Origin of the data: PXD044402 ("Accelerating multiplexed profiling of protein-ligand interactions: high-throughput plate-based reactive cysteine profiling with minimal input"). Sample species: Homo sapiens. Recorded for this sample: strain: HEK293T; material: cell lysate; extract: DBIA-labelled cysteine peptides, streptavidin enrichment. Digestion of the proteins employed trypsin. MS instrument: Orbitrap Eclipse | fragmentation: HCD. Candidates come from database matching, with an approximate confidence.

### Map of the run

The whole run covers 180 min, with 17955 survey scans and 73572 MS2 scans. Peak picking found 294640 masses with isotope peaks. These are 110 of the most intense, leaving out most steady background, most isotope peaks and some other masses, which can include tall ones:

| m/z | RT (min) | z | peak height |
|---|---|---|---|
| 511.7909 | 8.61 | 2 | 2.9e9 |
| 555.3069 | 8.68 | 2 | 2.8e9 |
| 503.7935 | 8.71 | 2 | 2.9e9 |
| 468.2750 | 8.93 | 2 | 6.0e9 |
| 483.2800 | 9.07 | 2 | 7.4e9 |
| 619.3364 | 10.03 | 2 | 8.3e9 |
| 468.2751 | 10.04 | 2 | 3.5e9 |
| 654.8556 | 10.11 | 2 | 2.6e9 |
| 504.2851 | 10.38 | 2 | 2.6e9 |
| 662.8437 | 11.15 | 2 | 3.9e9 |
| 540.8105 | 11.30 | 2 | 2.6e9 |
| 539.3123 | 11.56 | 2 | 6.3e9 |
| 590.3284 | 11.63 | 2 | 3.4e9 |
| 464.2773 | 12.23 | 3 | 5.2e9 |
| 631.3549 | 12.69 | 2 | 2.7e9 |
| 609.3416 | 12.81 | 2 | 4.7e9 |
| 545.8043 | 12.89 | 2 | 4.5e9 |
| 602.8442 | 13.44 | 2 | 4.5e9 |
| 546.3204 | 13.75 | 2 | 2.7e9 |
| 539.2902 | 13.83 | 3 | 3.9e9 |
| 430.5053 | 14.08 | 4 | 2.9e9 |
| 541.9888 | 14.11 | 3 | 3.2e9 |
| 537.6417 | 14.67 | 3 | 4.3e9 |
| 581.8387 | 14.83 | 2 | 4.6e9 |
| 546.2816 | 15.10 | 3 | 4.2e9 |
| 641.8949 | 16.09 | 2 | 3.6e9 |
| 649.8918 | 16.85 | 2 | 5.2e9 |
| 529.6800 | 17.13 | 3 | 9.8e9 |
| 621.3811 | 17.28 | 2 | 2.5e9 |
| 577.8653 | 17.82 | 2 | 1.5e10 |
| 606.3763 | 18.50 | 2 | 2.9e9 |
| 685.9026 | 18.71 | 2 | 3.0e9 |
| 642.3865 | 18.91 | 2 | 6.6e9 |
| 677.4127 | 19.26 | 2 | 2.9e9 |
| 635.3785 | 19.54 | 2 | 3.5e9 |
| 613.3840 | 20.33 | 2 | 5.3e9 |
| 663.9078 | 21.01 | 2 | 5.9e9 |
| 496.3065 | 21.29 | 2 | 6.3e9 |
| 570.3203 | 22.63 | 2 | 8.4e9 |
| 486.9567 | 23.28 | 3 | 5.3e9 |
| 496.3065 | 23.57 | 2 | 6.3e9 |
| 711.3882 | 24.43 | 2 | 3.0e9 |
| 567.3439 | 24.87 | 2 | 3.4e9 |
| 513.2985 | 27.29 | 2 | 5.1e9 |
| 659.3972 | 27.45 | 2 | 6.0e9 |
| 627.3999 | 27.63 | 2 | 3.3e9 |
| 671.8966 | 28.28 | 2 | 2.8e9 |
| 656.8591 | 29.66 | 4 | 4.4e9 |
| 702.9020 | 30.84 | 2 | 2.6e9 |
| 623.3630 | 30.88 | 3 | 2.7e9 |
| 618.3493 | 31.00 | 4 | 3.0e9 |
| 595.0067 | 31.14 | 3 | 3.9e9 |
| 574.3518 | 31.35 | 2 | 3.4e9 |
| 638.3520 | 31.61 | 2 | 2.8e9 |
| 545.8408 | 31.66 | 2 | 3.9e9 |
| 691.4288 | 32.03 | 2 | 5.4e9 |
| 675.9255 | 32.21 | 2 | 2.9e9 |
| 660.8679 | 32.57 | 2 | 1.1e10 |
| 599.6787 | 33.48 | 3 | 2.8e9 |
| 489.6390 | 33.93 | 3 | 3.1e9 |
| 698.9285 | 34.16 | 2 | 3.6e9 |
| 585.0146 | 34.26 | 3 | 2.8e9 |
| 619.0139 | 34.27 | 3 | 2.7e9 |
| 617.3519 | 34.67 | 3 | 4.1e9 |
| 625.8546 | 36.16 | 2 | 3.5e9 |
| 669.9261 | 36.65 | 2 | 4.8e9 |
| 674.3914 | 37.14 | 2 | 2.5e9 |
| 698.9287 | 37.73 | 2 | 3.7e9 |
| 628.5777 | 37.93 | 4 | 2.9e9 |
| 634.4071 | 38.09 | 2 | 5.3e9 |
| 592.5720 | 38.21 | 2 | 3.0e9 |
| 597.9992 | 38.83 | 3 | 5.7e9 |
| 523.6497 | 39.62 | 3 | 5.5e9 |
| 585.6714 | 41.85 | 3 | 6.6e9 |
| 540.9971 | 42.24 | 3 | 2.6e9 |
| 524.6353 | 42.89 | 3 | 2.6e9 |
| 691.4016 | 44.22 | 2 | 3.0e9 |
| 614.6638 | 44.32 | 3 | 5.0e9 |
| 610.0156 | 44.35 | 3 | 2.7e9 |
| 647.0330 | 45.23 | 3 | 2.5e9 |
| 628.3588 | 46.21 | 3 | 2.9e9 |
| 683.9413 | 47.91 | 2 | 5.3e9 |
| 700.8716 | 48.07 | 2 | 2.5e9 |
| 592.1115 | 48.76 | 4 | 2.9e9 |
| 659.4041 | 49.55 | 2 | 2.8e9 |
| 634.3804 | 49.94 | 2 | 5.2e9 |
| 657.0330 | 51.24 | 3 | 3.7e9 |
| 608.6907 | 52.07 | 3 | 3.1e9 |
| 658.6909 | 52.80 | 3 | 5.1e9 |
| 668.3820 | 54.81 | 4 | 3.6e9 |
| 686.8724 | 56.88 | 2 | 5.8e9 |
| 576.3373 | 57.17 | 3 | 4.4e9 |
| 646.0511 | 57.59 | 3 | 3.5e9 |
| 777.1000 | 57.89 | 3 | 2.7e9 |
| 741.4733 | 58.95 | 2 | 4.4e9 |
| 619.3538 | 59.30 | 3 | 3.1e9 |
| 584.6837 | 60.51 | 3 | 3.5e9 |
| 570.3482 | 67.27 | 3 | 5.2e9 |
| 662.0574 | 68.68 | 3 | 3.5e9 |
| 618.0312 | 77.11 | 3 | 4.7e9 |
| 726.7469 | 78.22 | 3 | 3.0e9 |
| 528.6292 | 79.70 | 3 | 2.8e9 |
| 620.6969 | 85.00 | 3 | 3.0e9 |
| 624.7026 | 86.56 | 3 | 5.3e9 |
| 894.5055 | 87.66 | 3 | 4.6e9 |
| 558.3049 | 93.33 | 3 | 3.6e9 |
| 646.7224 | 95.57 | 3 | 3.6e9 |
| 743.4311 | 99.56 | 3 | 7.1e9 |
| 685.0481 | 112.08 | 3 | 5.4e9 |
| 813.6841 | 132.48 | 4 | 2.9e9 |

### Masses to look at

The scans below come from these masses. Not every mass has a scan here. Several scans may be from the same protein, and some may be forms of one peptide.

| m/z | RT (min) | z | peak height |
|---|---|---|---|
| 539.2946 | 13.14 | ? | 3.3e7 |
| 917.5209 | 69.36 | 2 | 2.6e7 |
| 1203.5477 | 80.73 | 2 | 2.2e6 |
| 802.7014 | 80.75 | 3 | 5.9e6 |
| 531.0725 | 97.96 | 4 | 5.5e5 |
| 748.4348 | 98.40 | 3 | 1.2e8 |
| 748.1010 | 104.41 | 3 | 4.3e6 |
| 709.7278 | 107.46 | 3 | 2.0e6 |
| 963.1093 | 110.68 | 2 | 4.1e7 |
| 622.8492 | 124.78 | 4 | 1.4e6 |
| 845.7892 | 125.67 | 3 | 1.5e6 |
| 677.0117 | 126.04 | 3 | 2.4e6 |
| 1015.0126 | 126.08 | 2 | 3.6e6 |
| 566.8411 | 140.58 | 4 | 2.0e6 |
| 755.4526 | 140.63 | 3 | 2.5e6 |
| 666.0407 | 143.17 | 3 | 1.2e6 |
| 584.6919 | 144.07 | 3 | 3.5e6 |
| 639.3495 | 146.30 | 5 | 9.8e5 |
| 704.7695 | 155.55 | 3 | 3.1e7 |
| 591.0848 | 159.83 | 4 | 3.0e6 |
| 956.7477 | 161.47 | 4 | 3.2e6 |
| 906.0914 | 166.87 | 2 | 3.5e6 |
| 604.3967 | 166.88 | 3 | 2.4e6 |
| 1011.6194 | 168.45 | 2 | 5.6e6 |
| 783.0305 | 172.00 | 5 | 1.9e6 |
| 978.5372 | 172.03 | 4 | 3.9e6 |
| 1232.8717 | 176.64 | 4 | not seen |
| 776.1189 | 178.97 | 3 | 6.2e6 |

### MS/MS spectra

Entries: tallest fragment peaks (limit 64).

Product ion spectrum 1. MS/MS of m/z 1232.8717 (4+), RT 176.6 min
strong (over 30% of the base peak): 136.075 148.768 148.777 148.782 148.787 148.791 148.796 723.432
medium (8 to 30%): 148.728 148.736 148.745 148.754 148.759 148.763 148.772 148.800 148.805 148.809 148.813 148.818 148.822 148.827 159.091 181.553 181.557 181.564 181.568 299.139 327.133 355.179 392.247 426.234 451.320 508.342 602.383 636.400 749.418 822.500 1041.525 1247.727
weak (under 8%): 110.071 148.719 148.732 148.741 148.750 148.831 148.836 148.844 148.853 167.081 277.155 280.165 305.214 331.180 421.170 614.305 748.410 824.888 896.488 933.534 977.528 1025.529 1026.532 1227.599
Candidate: [+304.2071]-SPLM[+15.9949]YEWYQEYYVGAAHGLAGIYYYLMQPSLQVSQGK[+304.2071], good, 90%
Interpreted peaks: 451.32 [y1]; 508.34 [y2]; 636.40 [y3]; 723.43 [y4]; 822.50 [y5]; 1247.73 [y9]; 392.25 [b1]; 602.38 [b3]; 749.42 [b4]; 1041.53 [b6]; 1227.60 [b7]; 933.53 [y6-17]; 977.53 [b6-64]; 421.17 [internal YQE]; 426.23 [internal QPSL]; 110.07 [immonium H]; 136.08 [immonium Y]; 159.09 [immonium W]; 305.21 [cleaved tag]

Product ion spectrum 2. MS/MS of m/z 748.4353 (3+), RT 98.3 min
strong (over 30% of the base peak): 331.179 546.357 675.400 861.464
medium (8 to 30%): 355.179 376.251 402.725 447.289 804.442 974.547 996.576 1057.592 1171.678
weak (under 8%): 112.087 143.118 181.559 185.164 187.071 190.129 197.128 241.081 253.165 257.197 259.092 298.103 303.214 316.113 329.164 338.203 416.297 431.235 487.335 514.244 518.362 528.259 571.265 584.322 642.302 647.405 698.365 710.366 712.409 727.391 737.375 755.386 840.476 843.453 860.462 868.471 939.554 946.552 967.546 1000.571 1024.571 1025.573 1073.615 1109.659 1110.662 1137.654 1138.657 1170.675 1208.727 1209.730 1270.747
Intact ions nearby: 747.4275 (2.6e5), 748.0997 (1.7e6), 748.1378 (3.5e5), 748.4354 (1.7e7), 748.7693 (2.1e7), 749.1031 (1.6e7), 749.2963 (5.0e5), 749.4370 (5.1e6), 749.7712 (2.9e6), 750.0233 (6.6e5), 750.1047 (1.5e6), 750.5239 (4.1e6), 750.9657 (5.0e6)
Candidate: no reliable match

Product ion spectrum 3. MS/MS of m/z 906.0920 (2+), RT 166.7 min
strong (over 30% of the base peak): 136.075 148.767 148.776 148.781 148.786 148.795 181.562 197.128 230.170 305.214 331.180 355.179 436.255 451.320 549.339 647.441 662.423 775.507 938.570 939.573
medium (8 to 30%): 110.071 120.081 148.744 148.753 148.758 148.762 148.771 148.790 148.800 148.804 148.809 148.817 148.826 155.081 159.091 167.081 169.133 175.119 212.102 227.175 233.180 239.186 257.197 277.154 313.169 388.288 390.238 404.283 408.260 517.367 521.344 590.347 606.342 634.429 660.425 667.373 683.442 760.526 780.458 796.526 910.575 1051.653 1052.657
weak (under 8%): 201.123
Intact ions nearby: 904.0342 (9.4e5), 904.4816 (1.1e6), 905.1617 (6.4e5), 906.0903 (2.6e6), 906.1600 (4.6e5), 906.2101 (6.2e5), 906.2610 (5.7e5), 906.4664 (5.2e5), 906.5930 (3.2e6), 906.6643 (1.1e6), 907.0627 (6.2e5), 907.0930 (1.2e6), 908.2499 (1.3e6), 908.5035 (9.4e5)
Candidate: [+304.2071]-MILIYLLPVK[+304.2071], firm, 99%
Interpreted peaks: 451.32 [y1]; 647.44 [y3]; 760.53 [y4]; 436.26 [b1]; 549.34 [b2]; 662.42 [b3]; 775.51 [b4]; 938.57 [b5]; 1051.65 [b6]; 408.26 [a1]; 521.34 [a2]; 634.43 [a3]; 910.58 [a5]; 390.24 [internal LIY]; 136.08 [immonium Y]; 305.21 [cleaved tag]; 939.57 [b5 13C]

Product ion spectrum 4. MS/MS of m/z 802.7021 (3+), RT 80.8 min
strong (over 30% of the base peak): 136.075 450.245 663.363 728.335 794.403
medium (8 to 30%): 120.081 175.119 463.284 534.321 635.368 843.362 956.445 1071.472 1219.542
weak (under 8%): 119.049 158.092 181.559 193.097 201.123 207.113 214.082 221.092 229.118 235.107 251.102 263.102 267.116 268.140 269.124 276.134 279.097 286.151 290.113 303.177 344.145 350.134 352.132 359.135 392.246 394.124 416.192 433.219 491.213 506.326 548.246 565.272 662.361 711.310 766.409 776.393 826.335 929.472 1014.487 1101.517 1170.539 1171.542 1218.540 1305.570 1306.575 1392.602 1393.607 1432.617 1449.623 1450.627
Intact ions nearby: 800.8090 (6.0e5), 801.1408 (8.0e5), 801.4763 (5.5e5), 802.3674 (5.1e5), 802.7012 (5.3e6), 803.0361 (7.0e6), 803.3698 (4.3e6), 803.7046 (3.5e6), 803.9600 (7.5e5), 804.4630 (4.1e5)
Candidate: [+304.2071]-SAAEMYGSSFDLDYDFQR, firm, 99%
Interpreted peaks: 175.12 [y1]; 303.18 [y2]; 450.25 [y3]; 565.27 [y4]; 728.34 [y5]; 843.36 [y6]; 956.45 [y7]; 1071.47 [y8]; 1218.54 [y9]; 1305.57 [y10]; 1392.60 [y11]; 1449.62 [y12]; 392.25 [b1]; 463.28 [b2]; 534.32 [b3]; 663.36 [b4]; 794.40 [b5]; 1014.49 [b7]; 1101.52 [b8]; 158.09 [y1-17]; 286.15 [y2-17]; 433.22 [y3-17]; 548.25 [y4-17]; 711.31 [y5-17]; 826.34 [y6-17]; 776.39 [b5-18]; 1170.54 [b9-18]; 506.33 [a3]; 635.37 [a4]; 766.41 [a5]; 193.10 [internal YG-28]; 201.12 [internal DL-28]; 207.11 [internal SF-28]; 221.09 [internal YG]; 229.12 [internal DL]; 235.11 [internal SF]; 251.10 [internal DY-28]; 263.10 [internal FD]; 276.13 [internal FQ]; 279.10 [internal DY]; 344.15 [internal DLD]; 350.13 [internal SFD]; 352.13 [internal MYG]; 394.12 [internal DYD]; 491.21 [internal FDLD]; 120.08 [immonium F]; 136.08 [immonium Y]; 1171.54 [b9-18 13C]; 1306.58 [y10 13C]; 1393.61 [y11 13C]

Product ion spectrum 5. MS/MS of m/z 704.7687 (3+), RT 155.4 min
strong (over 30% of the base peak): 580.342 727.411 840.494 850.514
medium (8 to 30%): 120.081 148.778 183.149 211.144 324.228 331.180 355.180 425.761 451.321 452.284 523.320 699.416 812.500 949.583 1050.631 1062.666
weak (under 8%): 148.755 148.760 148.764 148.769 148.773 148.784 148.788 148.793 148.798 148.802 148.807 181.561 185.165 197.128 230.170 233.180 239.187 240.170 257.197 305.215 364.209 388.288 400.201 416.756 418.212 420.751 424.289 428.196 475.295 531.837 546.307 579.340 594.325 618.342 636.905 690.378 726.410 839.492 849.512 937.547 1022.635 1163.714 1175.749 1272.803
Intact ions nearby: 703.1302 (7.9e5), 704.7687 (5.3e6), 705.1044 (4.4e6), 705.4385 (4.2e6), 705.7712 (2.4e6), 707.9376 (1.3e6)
Candidate: K[+304.2071]YMLPLDNLK[+304.2071]IR, speculative, 30%
Interpreted peaks: 531.84 [y6^2+]; 1175.75 [y7]; 1272.80 [y8]; 636.91 [y8^2+]; 727.41 [b3]; 364.21 [b3^2+]; 840.49 [b4]; 420.75 [b4^2+]; 937.55 [b5]; 1050.63 [b6]; 523.32 [y6-17^2+]; 579.34 [b2-17]; 699.42 [a3]; 812.50 [a4]; 1022.64 [a6]; 183.15 [internal LP-28]; 211.14 [internal LP]; 324.23 [internal LPL]; 305.22 [cleaved tag]

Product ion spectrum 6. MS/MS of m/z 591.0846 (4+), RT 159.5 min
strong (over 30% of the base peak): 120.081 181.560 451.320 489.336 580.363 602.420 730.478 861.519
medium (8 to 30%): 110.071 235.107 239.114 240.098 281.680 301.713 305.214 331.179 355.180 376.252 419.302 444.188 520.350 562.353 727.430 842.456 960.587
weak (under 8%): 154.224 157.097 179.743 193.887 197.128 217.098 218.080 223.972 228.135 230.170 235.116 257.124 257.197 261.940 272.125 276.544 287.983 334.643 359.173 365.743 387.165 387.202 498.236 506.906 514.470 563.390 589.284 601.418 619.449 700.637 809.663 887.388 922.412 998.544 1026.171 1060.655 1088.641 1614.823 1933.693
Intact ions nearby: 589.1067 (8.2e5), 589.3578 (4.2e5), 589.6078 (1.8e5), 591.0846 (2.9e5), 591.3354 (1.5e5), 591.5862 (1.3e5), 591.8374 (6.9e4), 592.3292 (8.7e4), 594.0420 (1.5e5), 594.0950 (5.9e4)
Candidate: [+304.2071]-ALLQMVQQFGVDFEK[+304.2071], firm, 99%
Interpreted peaks: 451.32 [y1]; 580.36 [y2]; 727.43 [y3]; 842.46 [y4]; 998.54 [y6]; 376.25 [b1]; 489.34 [b2]; 602.42 [b3]; 730.48 [b4]; 861.52 [b5]; 960.59 [b6]; 1088.64 [b7]; 562.35 [y2-18]; 281.68 [y2-18^2+]; 1614.82 [y11-17]; 1060.66 [a7]; 157.10 [internal GV]; 228.14 [internal VQ]; 257.12 [internal QQ]; 272.13 [internal GVD]; 359.17 [internal QMV]; 120.08 [immonium F]; 305.21 [cleaved tag]

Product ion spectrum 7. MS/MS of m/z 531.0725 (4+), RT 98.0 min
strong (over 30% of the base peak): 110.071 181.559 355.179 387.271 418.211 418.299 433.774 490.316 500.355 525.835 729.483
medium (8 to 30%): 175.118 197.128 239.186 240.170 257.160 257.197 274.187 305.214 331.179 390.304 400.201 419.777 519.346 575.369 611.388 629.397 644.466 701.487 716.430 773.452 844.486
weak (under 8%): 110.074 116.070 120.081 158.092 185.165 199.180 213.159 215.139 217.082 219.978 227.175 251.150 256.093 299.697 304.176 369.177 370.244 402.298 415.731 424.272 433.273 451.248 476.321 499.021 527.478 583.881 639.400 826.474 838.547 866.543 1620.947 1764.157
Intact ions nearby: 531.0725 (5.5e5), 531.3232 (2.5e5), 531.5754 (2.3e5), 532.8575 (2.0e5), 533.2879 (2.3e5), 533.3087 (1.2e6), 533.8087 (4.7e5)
Candidate: [+304.2071]-LTPLHLAVQAGSEIIVR, firm, 99%
Interpreted peaks: 175.12 [y1]; 274.19 [y2]; 387.27 [y3]; 500.36 [y4]; 629.40 [y5]; 716.43 [y6]; 773.45 [y7]; 844.49 [y8]; 418.30 [b1]; 519.35 [b2]; 729.48 [b4]; 866.54 [b5]; 433.77 [b5^2+]; 490.32 [b6^2+]; 525.84 [b7^2+]; 575.37 [b8^2+]; 639.40 [b9^2+]; 158.09 [y1-17]; 257.16 [y2-17]; 370.24 [y3-17]; 611.39 [y5-18]; 826.47 [y8-18]; 390.30 [a1]; 701.49 [a4]; 838.55 [a5]; 185.17 [internal IV-28]; 199.18 [internal II-28]; 213.16 [internal IV]; 217.08 [internal SE]; 227.18 [internal II]; 251.15 [internal LH]; 110.07 [immonium H]; 305.21 [cleaved tag]

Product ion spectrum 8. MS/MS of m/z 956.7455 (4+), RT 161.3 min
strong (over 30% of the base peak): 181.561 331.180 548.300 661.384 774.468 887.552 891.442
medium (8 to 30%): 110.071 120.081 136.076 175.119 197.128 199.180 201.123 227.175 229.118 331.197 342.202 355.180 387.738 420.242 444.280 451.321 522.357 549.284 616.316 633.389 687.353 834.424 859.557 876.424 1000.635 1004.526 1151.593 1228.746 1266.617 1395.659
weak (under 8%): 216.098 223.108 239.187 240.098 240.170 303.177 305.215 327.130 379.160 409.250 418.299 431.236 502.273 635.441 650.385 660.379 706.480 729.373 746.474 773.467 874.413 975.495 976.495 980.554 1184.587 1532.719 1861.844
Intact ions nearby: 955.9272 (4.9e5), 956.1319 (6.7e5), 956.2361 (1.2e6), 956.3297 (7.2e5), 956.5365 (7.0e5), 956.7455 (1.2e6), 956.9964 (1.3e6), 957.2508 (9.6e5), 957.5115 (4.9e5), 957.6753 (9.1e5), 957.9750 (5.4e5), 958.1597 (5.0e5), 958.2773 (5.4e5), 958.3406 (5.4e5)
Candidate: [+304.2071]-DQILLLIDIEQSYINTNHEDFIGFANAQQR isolated at M+1, fair, 70%; [+304.2071]-DQILLLIDIEQSYIN[+0.9840]TNHEDFIGFANAQQR, speculative, 10%; [+304.2071]-DQILLLIDIEQSYINTN[+0.9840]HEDFIGFANAQQR, speculative, 10%; [+304.2071]-DQILLLIDIEQ[+0.9840]SYINTNHEDFIGFANAQQR, speculative, 5%
The extra dalton could be deamidation or an isotope peak.
Interpreted peaks for the leading candidate: 175.12 [y1]; 303.18 [y2]; 431.24 [y3]; 502.27 [y4]; 616.32 [y5]; 687.35 [y6]; 834.42 [y7]; 891.44 [y8]; 1004.53 [y9]; 1151.59 [y10]; 1266.62 [y11]; 1395.66 [y12]; 1532.72 [y13]; 874.41 [y15^2+]; 1861.84 [y16]; 420.24 [b1]; 548.30 [b2]; 661.38 [b3]; 774.47 [b4]; 887.55 [b5]; 1000.64 [b6]; 1228.75 [b8]; 633.39 [a3]; 746.47 [a4]; 859.56 [a5]; 199.18 [internal IL-28]; 201.12 [internal ID-28]; 216.10 [internal QS]; 227.18 [internal IL]; 229.12 [internal ID]; 342.20 [internal LID]; 379.16 [internal QSY]; 110.07 [immonium H]; 120.08 [immonium F]; 136.08 [immonium Y]; 305.22 [cleaved tag]

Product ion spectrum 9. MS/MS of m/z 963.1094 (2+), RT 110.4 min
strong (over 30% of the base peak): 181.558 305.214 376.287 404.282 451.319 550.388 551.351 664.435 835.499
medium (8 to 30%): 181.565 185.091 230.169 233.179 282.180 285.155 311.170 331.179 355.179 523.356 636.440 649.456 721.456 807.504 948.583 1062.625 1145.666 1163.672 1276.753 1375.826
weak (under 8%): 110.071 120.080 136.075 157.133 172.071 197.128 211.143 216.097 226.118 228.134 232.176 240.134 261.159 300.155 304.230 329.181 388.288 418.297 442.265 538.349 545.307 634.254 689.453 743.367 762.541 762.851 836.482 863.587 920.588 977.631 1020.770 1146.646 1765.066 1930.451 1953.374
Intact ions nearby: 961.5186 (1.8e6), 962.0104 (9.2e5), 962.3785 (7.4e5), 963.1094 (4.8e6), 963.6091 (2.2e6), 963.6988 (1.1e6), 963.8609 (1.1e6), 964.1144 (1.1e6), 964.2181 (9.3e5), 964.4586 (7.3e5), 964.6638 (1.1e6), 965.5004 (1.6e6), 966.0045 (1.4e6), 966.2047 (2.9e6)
Candidate: [+304.2071]-VFIGNLNTLVVK[+304.2071], firm, 99%
Interpreted peaks: 451.32 [y1]; 550.39 [y2]; 649.46 [y3]; 762.54 [y4]; 863.59 [y5]; 977.63 [y6]; 404.28 [b1]; 551.35 [b2]; 664.44 [b3]; 721.46 [b4]; 835.50 [b5]; 948.58 [b6]; 1062.63 [b7]; 1163.67 [b8]; 1276.75 [b9]; 1375.83 [b10]; 1145.67 [b8-18]; 1146.65 [b8-17]; 376.29 [a1]; 523.36 [a2]; 636.44 [a3]; 807.50 [a5]; 920.59 [a6]; 172.07 [internal GN]; 216.10 [internal NT]; 228.13 [internal NL]; 261.16 [internal FI]; 285.16 [internal IGN]; 311.17 [internal LNT-18]; 329.18 [internal LNT]; 442.27 [internal LNTL]; 120.08 [immonium F]; 305.21 [cleaved tag]

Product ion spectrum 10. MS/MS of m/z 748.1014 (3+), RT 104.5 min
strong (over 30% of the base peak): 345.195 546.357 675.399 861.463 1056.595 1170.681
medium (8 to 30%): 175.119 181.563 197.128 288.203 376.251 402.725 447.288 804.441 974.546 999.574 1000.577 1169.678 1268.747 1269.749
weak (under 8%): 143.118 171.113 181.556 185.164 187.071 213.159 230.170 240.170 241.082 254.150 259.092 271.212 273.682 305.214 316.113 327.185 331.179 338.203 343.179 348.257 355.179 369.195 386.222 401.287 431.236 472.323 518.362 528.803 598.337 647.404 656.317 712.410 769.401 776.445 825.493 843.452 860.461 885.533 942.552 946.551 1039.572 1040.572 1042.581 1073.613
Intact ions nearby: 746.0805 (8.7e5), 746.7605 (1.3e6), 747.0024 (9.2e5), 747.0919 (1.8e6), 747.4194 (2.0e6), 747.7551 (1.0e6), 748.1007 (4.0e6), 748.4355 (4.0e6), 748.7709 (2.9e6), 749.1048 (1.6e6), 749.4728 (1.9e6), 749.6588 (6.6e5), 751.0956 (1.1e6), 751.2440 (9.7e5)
Candidate: no peptide assigned

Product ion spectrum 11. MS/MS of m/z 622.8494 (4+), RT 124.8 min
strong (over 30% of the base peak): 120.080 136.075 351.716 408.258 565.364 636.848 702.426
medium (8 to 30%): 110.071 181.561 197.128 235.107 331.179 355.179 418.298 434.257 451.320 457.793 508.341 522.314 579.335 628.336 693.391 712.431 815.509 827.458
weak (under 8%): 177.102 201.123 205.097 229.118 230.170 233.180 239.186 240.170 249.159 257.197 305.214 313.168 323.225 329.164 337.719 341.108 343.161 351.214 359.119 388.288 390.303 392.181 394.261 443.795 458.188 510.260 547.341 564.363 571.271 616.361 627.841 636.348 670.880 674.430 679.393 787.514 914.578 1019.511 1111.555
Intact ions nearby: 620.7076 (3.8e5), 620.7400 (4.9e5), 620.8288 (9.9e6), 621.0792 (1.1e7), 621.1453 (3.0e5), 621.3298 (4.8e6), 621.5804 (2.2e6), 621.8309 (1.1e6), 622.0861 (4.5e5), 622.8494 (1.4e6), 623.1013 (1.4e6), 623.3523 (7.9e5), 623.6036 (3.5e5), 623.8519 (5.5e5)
Candidate: [+304.2071]-IFHIVENDLYIDFGGK[+304.2071], firm, 99%
Interpreted peaks: 451.32 [y1]; 508.34 [y2]; 712.43 [y4]; 827.46 [y5]; 418.30 [b1]; 565.36 [b2]; 702.43 [b3]; 351.72 [b3^2+]; 815.51 [b4]; 408.26 [b4^2+]; 914.58 [b5]; 457.79 [b5^2+]; 522.31 [b6^2+]; 579.34 [b7^2+]; 636.85 [b8^2+]; 693.39 [b9^2+]; 627.84 [b8-18^2+]; 628.34 [b8-17^2+]; 390.30 [a1]; 674.43 [a3]; 787.51 [a4]; 177.10 [internal FG-28]; 201.12 [internal VE-28]; 205.10 [internal FG]; 229.12 [internal VE]; 341.11 [internal END-18]; 343.16 [internal VEN]; 359.12 [internal END]; 392.18 [internal DLY]; 458.19 [internal VEND]; 110.07 [immonium H]; 120.08 [immonium F]; 136.08 [immonium Y]; 305.21 [cleaved tag]

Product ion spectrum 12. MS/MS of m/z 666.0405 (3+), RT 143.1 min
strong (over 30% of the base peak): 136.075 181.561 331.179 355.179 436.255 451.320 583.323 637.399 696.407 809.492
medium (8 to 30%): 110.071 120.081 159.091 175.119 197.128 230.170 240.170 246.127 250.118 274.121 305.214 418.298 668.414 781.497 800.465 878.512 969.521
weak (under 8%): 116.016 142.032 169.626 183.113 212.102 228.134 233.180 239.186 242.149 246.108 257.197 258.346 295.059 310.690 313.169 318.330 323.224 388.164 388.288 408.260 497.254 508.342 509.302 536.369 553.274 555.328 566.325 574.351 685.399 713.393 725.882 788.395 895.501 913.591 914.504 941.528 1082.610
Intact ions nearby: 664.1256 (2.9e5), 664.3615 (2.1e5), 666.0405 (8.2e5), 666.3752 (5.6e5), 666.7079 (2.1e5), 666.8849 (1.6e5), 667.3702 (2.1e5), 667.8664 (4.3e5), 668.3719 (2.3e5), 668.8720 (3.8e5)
Candidate: [+304.2071]-MFLLC[+57.0215]LNYWK[+304.2071], firm, 99%
Interpreted peaks: 451.32 [y1]; 637.40 [y2]; 800.47 [y3]; 914.50 [y4]; 436.26 [b1]; 583.32 [b2]; 696.41 [b3]; 809.49 [b4]; 969.52 [b5]; 1082.61 [b6]; 310.69 [y2-17^2+]; 408.26 [a1]; 555.33 [a2]; 668.41 [a3]; 781.50 [a4]; 941.53 [a5]; 228.13 [internal LN]; 246.13 [internal LC[+57.0215]-28]; 274.12 [internal LC[+57.0215]]; 388.16 [internal C[+57.0215]LN]; 120.08 [immonium F]; 136.08 [immonium Y]; 159.09 [immonium W]; 305.21 [cleaved tag]

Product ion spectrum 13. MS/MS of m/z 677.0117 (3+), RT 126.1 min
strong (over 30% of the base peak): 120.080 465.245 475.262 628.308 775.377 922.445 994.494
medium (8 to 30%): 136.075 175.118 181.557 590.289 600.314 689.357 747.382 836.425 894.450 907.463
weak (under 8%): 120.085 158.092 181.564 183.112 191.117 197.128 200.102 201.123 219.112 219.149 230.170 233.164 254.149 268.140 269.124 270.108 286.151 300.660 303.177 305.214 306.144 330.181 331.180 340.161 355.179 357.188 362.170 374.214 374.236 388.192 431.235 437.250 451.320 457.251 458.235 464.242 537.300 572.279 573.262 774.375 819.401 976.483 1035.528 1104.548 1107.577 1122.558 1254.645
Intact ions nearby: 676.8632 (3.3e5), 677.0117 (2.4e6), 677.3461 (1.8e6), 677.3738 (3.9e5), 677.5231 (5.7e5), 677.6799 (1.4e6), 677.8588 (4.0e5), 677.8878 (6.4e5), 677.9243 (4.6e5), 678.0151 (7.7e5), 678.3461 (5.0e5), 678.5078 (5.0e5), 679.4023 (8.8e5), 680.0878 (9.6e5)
Candidate: [+304.2071]-C[+57.0215]YFFLSAFVDTAQR, firm, 99%
Interpreted peaks: 175.12 [y1]; 303.18 [y2]; 374.21 [y3]; 475.26 [y4]; 590.29 [y5]; 689.36 [y6]; 836.43 [y7]; 907.46 [y8]; 994.49 [y9]; 1107.58 [y10]; 1254.65 [y11]; 465.25 [b1]; 628.31 [b2]; 775.38 [b3]; 922.45 [b4]; 1035.53 [b5]; 1122.56 [b6]; 158.09 [y1-17]; 286.15 [y2-17]; 357.19 [y3-17]; 457.25 [y4-18]; 458.24 [y4-17]; 572.28 [y5-18]; 573.26 [y5-17]; 819.40 [y7-17]; 976.48 [y9-18]; 774.38 [y13-17^2+]; 1104.55 [b6-18]; 437.25 [a1]; 600.31 [a2]; 747.38 [a3]; 894.45 [a4]; 183.11 [internal LS-18]; 191.12 [internal AF-28]; 200.10 [internal AQ]; 201.12 [internal LS]; 219.11 [internal AF]; 306.14 [internal SAF]; 362.17 [internal FVD]; 120.08 [immonium F]; 136.08 [immonium Y]; 305.21 [cleaved tag]

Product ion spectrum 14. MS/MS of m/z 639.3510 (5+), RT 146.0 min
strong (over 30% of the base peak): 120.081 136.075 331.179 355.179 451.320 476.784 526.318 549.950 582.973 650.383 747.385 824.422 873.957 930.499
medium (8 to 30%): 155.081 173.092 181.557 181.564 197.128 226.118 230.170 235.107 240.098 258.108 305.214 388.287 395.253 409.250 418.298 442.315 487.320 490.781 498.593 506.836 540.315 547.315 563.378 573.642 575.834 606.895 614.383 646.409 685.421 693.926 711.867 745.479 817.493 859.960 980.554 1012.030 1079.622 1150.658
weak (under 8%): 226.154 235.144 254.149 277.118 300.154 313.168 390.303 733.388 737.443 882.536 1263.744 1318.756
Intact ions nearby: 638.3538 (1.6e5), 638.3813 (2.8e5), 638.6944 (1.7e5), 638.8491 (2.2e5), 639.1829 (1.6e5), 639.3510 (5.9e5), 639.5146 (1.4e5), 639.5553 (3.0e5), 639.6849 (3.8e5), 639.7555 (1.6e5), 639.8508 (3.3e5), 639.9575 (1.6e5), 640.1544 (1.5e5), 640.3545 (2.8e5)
Candidate: [+304.2071]-DLLVHWC[+57.0215]HGAPGVIYMLIQAYK[+304.2071], firm, 99%
Interpreted peaks: 451.32 [y1]; 614.38 [y2]; 685.42 [y3]; 646.41 [b3]; 745.48 [b4]; 882.54 [b5]; 711.87 [b9^2+]; 747.39 [b10^2+]; 498.59 [b10^3+]; 824.42 [b12^2+]; 549.95 [b12^3+]; 873.96 [b13^2+]; 582.97 [b13^3+]; 930.50 [b14^2+]; 1012.03 [b15^2+]; 226.12 [internal GAP]; 254.15 [internal PGV]; 136.08 [immonium Y]; 305.21 [cleaved tag]

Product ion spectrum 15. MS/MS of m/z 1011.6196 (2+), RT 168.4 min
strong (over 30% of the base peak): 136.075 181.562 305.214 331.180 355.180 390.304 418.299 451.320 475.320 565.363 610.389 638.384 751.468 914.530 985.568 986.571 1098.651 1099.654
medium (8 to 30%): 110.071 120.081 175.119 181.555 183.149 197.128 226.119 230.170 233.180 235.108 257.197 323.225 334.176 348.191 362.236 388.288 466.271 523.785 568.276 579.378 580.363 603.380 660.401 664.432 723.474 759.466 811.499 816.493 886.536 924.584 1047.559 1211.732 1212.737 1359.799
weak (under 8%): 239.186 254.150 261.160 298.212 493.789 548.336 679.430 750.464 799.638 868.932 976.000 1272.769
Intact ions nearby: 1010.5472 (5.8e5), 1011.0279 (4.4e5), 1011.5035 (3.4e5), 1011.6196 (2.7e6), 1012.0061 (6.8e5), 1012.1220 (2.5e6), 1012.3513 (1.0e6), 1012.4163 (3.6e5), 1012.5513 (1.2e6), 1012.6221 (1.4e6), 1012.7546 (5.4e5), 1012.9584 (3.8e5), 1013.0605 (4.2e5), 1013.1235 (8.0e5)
Candidate: [+304.2071]-IGYIYALLFVNK[+304.2071], firm, 99%
Interpreted peaks: 451.32 [y1]; 565.36 [y2]; 664.43 [y3]; 811.50 [y4]; 924.58 [y5]; 418.30 [b1]; 475.32 [b2]; 638.38 [b3]; 751.47 [b4]; 914.53 [b5]; 985.57 [b6]; 1098.65 [b7]; 1211.73 [b8]; 548.34 [y2-17]; 390.30 [a1]; 610.39 [a3]; 723.47 [a4]; 886.54 [a5]; 235.11 [internal YA]; 261.16 [internal LF]; 298.21 [internal ALL]; 334.18 [internal GYI]; 348.19 [internal IYA]; 120.08 [immonium F]; 136.08 [immonium Y]; 305.21 [cleaved tag]; 986.57 [b6 13C]

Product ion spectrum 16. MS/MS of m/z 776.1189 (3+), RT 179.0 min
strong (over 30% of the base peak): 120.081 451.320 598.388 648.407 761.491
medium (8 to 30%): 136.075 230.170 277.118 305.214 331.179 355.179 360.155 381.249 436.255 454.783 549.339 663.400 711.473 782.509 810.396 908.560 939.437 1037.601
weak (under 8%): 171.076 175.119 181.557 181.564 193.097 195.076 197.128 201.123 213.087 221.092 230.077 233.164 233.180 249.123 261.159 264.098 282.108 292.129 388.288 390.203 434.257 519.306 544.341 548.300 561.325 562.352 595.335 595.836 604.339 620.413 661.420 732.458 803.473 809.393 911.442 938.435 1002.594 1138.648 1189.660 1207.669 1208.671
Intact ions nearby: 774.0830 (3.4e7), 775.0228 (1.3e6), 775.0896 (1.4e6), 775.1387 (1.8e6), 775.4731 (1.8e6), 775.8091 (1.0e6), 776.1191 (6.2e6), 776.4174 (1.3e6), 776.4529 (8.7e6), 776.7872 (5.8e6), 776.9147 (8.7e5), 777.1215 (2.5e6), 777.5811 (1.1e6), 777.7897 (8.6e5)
Candidate: [+304.2071]-MLVLFETSVGYAIFK[+304.2071], firm, 99%
Interpreted peaks: 451.32 [y1]; 598.39 [y2]; 711.47 [y3]; 782.51 [y4]; 1002.59 [y6]; 436.26 [b1]; 549.34 [b2]; 648.41 [b3]; 761.49 [b4]; 908.56 [b5]; 1037.60 [b6]; 1138.65 [b7]; 1207.67 [b8-18]; 620.41 [a3]; 193.10 [internal GY-28]; 221.09 [internal GY]; 233.16 [internal LF-28]; 249.12 [internal FE-28]; 261.16 [internal LF]; 277.12 [internal FE]; 292.13 [internal GYA]; 390.20 [internal LFE]; 120.08 [immonium F]; 136.08 [immonium Y]; 305.21 [cleaved tag]; 1208.67 [b8-18 13C]

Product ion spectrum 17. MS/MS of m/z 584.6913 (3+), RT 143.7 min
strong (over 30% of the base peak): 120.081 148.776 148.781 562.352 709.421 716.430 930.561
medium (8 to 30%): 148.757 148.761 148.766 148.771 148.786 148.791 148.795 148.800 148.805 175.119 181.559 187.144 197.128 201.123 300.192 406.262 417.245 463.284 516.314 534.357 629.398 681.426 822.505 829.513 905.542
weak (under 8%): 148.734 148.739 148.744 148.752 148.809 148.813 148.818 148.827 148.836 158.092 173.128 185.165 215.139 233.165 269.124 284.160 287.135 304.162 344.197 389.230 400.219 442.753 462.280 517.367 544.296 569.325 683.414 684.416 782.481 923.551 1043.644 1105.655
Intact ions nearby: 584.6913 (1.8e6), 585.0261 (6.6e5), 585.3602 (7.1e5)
Candidate: [+304.2071]-TGVFITLSIVLER, firm, 99%
Interpreted peaks: 175.12 [y1]; 304.16 [y2]; 417.25 [y3]; 516.31 [y4]; 629.40 [y5]; 716.43 [y6]; 829.51 [y7]; 930.56 [y8]; 1043.64 [y9]; 406.26 [b1]; 463.28 [b2]; 562.35 [b3]; 709.42 [b4]; 822.51 [b5]; 923.55 [b6]; 158.09 [y1-17]; 287.14 [y2-17]; 400.22 [y3-17]; 905.54 [b6-18]; 1105.66 [b8-18]; 534.36 [a3]; 681.43 [a4]; 173.13 [internal LS-28]; 187.14 [internal IT-28]; 197.13 [internal IT-18]; 201.12 [internal LS]; 215.14 [internal IT]; 300.19 [internal SIV]; 120.08 [immonium F]

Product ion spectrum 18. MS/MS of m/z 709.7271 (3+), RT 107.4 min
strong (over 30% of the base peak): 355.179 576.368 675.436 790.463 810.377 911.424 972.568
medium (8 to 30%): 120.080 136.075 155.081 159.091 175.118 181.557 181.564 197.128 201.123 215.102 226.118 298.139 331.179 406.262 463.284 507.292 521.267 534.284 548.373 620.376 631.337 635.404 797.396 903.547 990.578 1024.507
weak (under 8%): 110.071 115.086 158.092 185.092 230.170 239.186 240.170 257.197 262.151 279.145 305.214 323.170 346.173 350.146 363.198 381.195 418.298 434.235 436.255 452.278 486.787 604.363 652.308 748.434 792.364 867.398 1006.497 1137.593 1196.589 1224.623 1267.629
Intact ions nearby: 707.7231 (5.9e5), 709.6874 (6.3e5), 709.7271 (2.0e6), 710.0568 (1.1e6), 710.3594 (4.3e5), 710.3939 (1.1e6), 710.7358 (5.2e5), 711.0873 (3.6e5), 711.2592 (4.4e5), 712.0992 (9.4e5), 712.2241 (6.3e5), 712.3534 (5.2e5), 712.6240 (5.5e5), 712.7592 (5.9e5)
Candidate: [+304.2071]-TGIVDISILTTGMSATSR, firm, 99%
Interpreted peaks: 175.12 [y1]; 262.15 [y2]; 363.20 [y3]; 434.24 [y4]; 521.27 [y5]; 652.31 [y6]; 810.38 [y8]; 911.42 [y9]; 1024.51 [y10]; 1137.59 [y11]; 1224.62 [y12]; 406.26 [b1]; 463.28 [b2]; 576.37 [b3]; 675.44 [b4]; 790.46 [b5]; 903.55 [b6]; 990.58 [b7]; 158.09 [y1-17]; 346.17 [y3-17]; 792.36 [y8-18]; 1006.50 [y10-18]; 972.57 [b7-18]; 548.37 [a3]; 201.12 [internal IS]; 215.10 [internal VD]; 305.21 [cleaved tag]

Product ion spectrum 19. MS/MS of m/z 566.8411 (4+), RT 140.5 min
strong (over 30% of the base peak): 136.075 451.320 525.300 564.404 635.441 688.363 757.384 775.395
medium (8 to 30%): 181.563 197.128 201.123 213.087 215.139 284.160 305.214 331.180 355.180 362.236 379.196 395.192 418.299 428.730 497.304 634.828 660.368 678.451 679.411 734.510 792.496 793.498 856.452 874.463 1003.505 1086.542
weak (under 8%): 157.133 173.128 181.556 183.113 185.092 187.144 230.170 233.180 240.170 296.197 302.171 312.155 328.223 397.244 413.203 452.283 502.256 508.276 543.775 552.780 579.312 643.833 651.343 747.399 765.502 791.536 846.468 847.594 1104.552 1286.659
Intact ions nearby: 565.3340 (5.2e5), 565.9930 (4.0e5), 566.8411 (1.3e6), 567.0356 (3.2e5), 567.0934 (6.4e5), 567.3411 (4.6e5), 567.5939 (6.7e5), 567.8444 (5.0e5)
Candidate: [+304.2071]-GYYSVETVTLLVALK[+304.2071], firm, 99%
Interpreted peaks: 451.32 [y1]; 564.40 [y2]; 635.44 [y3]; 734.51 [y4]; 847.59 [y5]; 362.24 [b1]; 525.30 [b2]; 688.36 [b3]; 775.40 [b4]; 874.46 [b5]; 1003.51 [b6]; 1104.55 [b7]; 757.38 [b4-18]; 856.45 [b5-18]; 1086.54 [b7-18]; 1286.66 [b9-18]; 497.30 [a2]; 660.37 [a3]; 747.40 [a4]; 846.47 [a5]; 173.13 [internal TV-28]; 183.11 [internal TV-18]; 187.14 [internal TL-28]; 197.13 [internal TL-18]; 201.12 [internal TV]; 215.14 [internal TL]; 284.16 [internal TVT-18]; 302.17 [internal TVT]; 328.22 [internal TLL]; 136.08 [immonium Y]; 305.21 [cleaved tag]

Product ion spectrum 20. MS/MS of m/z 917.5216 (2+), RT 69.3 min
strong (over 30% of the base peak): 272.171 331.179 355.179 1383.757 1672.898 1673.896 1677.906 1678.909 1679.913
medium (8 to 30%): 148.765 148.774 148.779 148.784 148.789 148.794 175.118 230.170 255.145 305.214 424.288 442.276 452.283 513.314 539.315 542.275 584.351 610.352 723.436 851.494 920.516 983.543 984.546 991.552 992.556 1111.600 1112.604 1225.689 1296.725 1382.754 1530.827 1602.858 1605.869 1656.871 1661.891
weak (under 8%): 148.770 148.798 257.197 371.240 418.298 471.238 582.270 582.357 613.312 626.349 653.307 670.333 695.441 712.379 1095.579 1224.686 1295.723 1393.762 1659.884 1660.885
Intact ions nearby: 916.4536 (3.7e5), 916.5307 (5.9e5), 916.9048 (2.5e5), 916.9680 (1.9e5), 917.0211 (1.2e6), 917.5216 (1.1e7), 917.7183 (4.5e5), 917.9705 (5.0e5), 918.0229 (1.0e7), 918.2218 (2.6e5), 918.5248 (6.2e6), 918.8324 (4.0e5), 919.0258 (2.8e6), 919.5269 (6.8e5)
Candidate: [+304.2071]-FSALVPAFDPRPGR, tentative, 50%
Interpreted peaks: 175.12 [y1]; 1111.60 [y10]; 1224.69 [y11]; 1295.72 [y12]; 1382.75 [y13]; 452.28 [b1]; 539.32 [b2]; 610.35 [b3]; 723.44 [b4]; 424.29 [a1]; 695.44 [a4]; 305.21 [cleaved tag]

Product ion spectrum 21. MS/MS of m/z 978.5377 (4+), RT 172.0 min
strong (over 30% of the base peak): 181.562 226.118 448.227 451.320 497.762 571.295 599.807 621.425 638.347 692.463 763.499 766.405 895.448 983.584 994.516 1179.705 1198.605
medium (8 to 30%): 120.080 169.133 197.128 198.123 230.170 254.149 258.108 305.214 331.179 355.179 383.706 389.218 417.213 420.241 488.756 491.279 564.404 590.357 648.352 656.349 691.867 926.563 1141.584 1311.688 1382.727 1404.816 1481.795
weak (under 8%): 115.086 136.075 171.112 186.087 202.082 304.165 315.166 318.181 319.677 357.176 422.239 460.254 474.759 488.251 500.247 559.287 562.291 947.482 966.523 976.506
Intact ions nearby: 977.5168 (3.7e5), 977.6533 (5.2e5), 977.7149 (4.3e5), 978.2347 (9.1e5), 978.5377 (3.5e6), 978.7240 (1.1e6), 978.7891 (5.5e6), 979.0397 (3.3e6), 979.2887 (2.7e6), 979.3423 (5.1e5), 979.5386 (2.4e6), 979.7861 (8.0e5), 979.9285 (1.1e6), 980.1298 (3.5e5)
Candidate: [+304.2071]-DAFQEVFGLAVVVGEAGQSNIAPQPVGYAAGLK[+304.2071], firm, 99%
Interpreted peaks: 451.32 [y1]; 564.40 [y2]; 621.43 [y3]; 692.46 [y4]; 763.50 [y5]; 926.56 [y6]; 983.58 [y7]; 1179.71 [y9]; 590.36 [y9^2+]; 1404.82 [y11]; 420.24 [b1]; 491.28 [b2]; 638.35 [b3]; 766.41 [b4]; 895.45 [b5]; 994.52 [b6]; 1141.58 [b7]; 1198.61 [b8]; 1311.69 [b9]; 1382.73 [b10]; 1481.80 [b11]; 976.51 [b6-18]; 966.52 [a6]; 169.13 [internal PV-28]; 171.11 [internal GL]; 186.09 [internal GQ]; 197.13 [internal PV]; 198.12 [internal PQ-28]; 202.08 [internal SN]; 226.12 [internal PQ]; 254.15 [internal PVG]; 258.11 [internal QE]; 304.17 [internal VFG]; 315.17 [internal SNI]; 318.18 [internal FGL]; 357.18 [internal QEV]; 389.22 [internal FGLA]; 417.21 [internal PVGY]; 422.24 [internal PQPV]; 488.25 [internal PVGYA]; 559.29 [internal PVGYAA]; 120.08 [immonium F]; 136.08 [immonium Y]; 305.21 [cleaved tag]

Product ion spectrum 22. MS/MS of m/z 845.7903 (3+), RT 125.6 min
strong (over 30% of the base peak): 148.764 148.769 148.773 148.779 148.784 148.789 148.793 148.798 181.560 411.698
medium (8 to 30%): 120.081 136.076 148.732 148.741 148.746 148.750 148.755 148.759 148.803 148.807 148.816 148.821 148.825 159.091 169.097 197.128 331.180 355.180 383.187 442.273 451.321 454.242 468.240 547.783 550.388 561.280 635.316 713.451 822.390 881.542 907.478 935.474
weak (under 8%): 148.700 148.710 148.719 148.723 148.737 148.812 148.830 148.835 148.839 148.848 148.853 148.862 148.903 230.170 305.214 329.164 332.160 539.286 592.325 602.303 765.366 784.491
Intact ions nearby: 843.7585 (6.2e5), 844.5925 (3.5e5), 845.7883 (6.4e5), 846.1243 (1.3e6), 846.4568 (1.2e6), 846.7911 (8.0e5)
Candidate: [+304.2071]-HC[+57.0215]YGLWFIC[+57.0215]LPAYVK[+304.2071], firm, 99%
Interpreted peaks: 451.32 [y1]; 550.39 [y2]; 713.45 [y3]; 784.49 [y4]; 881.54 [y5]; 442.27 [b1]; 602.30 [b2]; 765.37 [b3]; 383.19 [b3^2+]; 822.39 [b4]; 411.70 [b4^2+]; 935.47 [b5]; 468.24 [b5^2+]; 561.28 [b6^2+]; 907.48 [a5]; 332.16 [internal PAY]; 120.08 [immonium F]; 136.08 [immonium Y]; 159.09 [immonium W]; 305.21 [cleaved tag]

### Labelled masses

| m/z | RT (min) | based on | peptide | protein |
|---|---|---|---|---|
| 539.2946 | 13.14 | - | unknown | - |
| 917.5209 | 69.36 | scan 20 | [+304.2071]-FSALVPAFDPRPGR (only a guess) | HECTD1, if the peptide is right |
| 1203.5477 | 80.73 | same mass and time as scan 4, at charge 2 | [+304.2071]-SAAEMYGSSFDLDYDFQR | a variant or close relative of HNRNPC |
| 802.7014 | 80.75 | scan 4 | [+304.2071]-SAAEMYGSSFDLDYDFQR | a variant or close relative of HNRNPC |
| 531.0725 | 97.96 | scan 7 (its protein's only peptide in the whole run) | [+304.2071]-LTPLHLAVQAGSEIIVR | ANKFY1 (rests on one peptide) |
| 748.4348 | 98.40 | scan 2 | unknown | - |
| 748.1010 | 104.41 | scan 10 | unknown | - |
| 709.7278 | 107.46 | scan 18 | [+304.2071]-TGIVDISILTTGMSATSR | MCM4 |
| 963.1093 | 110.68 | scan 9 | [+304.2071]-VFIGNLNTLVVK[+304.2071] | HNRNPC (or a close relative) |
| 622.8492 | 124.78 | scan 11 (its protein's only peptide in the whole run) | [+304.2071]-IFHIVENDLYIDFGGK[+304.2071] | MRPS28 (rests on one peptide) |
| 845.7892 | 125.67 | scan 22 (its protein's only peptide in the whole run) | [+304.2071]-HC[+57.0215]YGLWFIC[+57.0215]LPAYVK[+304.2071] | DENND4A (rests on one peptide) |
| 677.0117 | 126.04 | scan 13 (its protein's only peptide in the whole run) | [+304.2071]-C[+57.0215]YFFLSAFVDTAQR | BLMH (rests on one peptide) |
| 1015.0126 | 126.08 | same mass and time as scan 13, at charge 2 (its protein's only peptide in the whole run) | [+304.2071]-C[+57.0215]YFFLSAFVDTAQR | BLMH (rests on one peptide) |
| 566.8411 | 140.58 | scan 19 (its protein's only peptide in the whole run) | [+304.2071]-GYYSVETVTLLVALK[+304.2071] | PPP2CA (or a close relative) (rests on one peptide) |
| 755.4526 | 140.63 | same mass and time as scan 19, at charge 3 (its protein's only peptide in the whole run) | [+304.2071]-GYYSVETVTLLVALK[+304.2071] | PPP2CA (or a close relative) (rests on one peptide) |
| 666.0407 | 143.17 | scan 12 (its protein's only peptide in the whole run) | [+304.2071]-MFLLC[+57.0215]LNYWK[+304.2071] | KAT2A (rests on one peptide) |
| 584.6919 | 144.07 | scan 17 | [+304.2071]-TGVFITLSIVLER | PTPRF (or a close relative) |
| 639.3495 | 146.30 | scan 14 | [+304.2071]-DLLVHWC[+57.0215]HGAPGVIYMLIQAYK[+304.2071] | LANCL1 |
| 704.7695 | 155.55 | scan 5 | K[+304.2071]YMLPLDNLK[+304.2071]IR (only a guess) | DNM2, if the peptide is right |
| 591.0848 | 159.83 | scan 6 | [+304.2071]-ALLQMVQQFGVDFEK[+304.2071] | DNM2 |
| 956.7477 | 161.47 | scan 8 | [+304.2071]-DQILLLIDIEQSYINTNHEDFIGFANAQQR isolated at M+1 (uncertain) | DNM2 |
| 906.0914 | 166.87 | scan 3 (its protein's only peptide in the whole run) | [+304.2071]-MILIYLLPVK[+304.2071] | PCID2 (rests on one peptide) |
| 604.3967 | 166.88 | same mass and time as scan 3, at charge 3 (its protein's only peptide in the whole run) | [+304.2071]-MILIYLLPVK[+304.2071] | PCID2 (rests on one peptide) |
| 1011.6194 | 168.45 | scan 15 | [+304.2071]-IGYIYALLFVNK[+304.2071] | LANCL1 |
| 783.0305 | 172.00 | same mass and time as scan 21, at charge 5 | [+304.2071]-DAFQEVFGLAVVVGEAGQSNIAPQPVGYAAGLK[+304.2071] | PRRC1 |
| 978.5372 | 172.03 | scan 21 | [+304.2071]-DAFQEVFGLAVVVGEAGQSNIAPQPVGYAAGLK[+304.2071] | PRRC1 |
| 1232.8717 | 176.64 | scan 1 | [+304.2071]-SPLM[+15.9949]YEWYQEYYVGAAHGLAGIYYYLMQPSLQVSQGK[+304.2071] | LANCL1 |
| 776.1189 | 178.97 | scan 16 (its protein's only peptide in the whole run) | [+304.2071]-MLVLFETSVGYAIFK[+304.2071] | NOP58 (rests on one peptide) |

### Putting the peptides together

- Scans 1, 14 and 15: 3 peptides of Glutathione S-transferase LANCL1 (LANCL1, O43813). These scans cover residues 156-167, 203-239 and 270-291 of its 399 residues.
- Scans 4 and 9: 2 peptides of Heterogeneous nuclear ribonucleoproteins C1/C2 (HNRNPC, P07910) or of its close relatives.
- Scans 6 and 8: 2 peptides of Dynamin-2 (DNM2, P50570). These scans cover residues 328-342 and 473-502 of its 870 residues. Scan 5 may belong here too.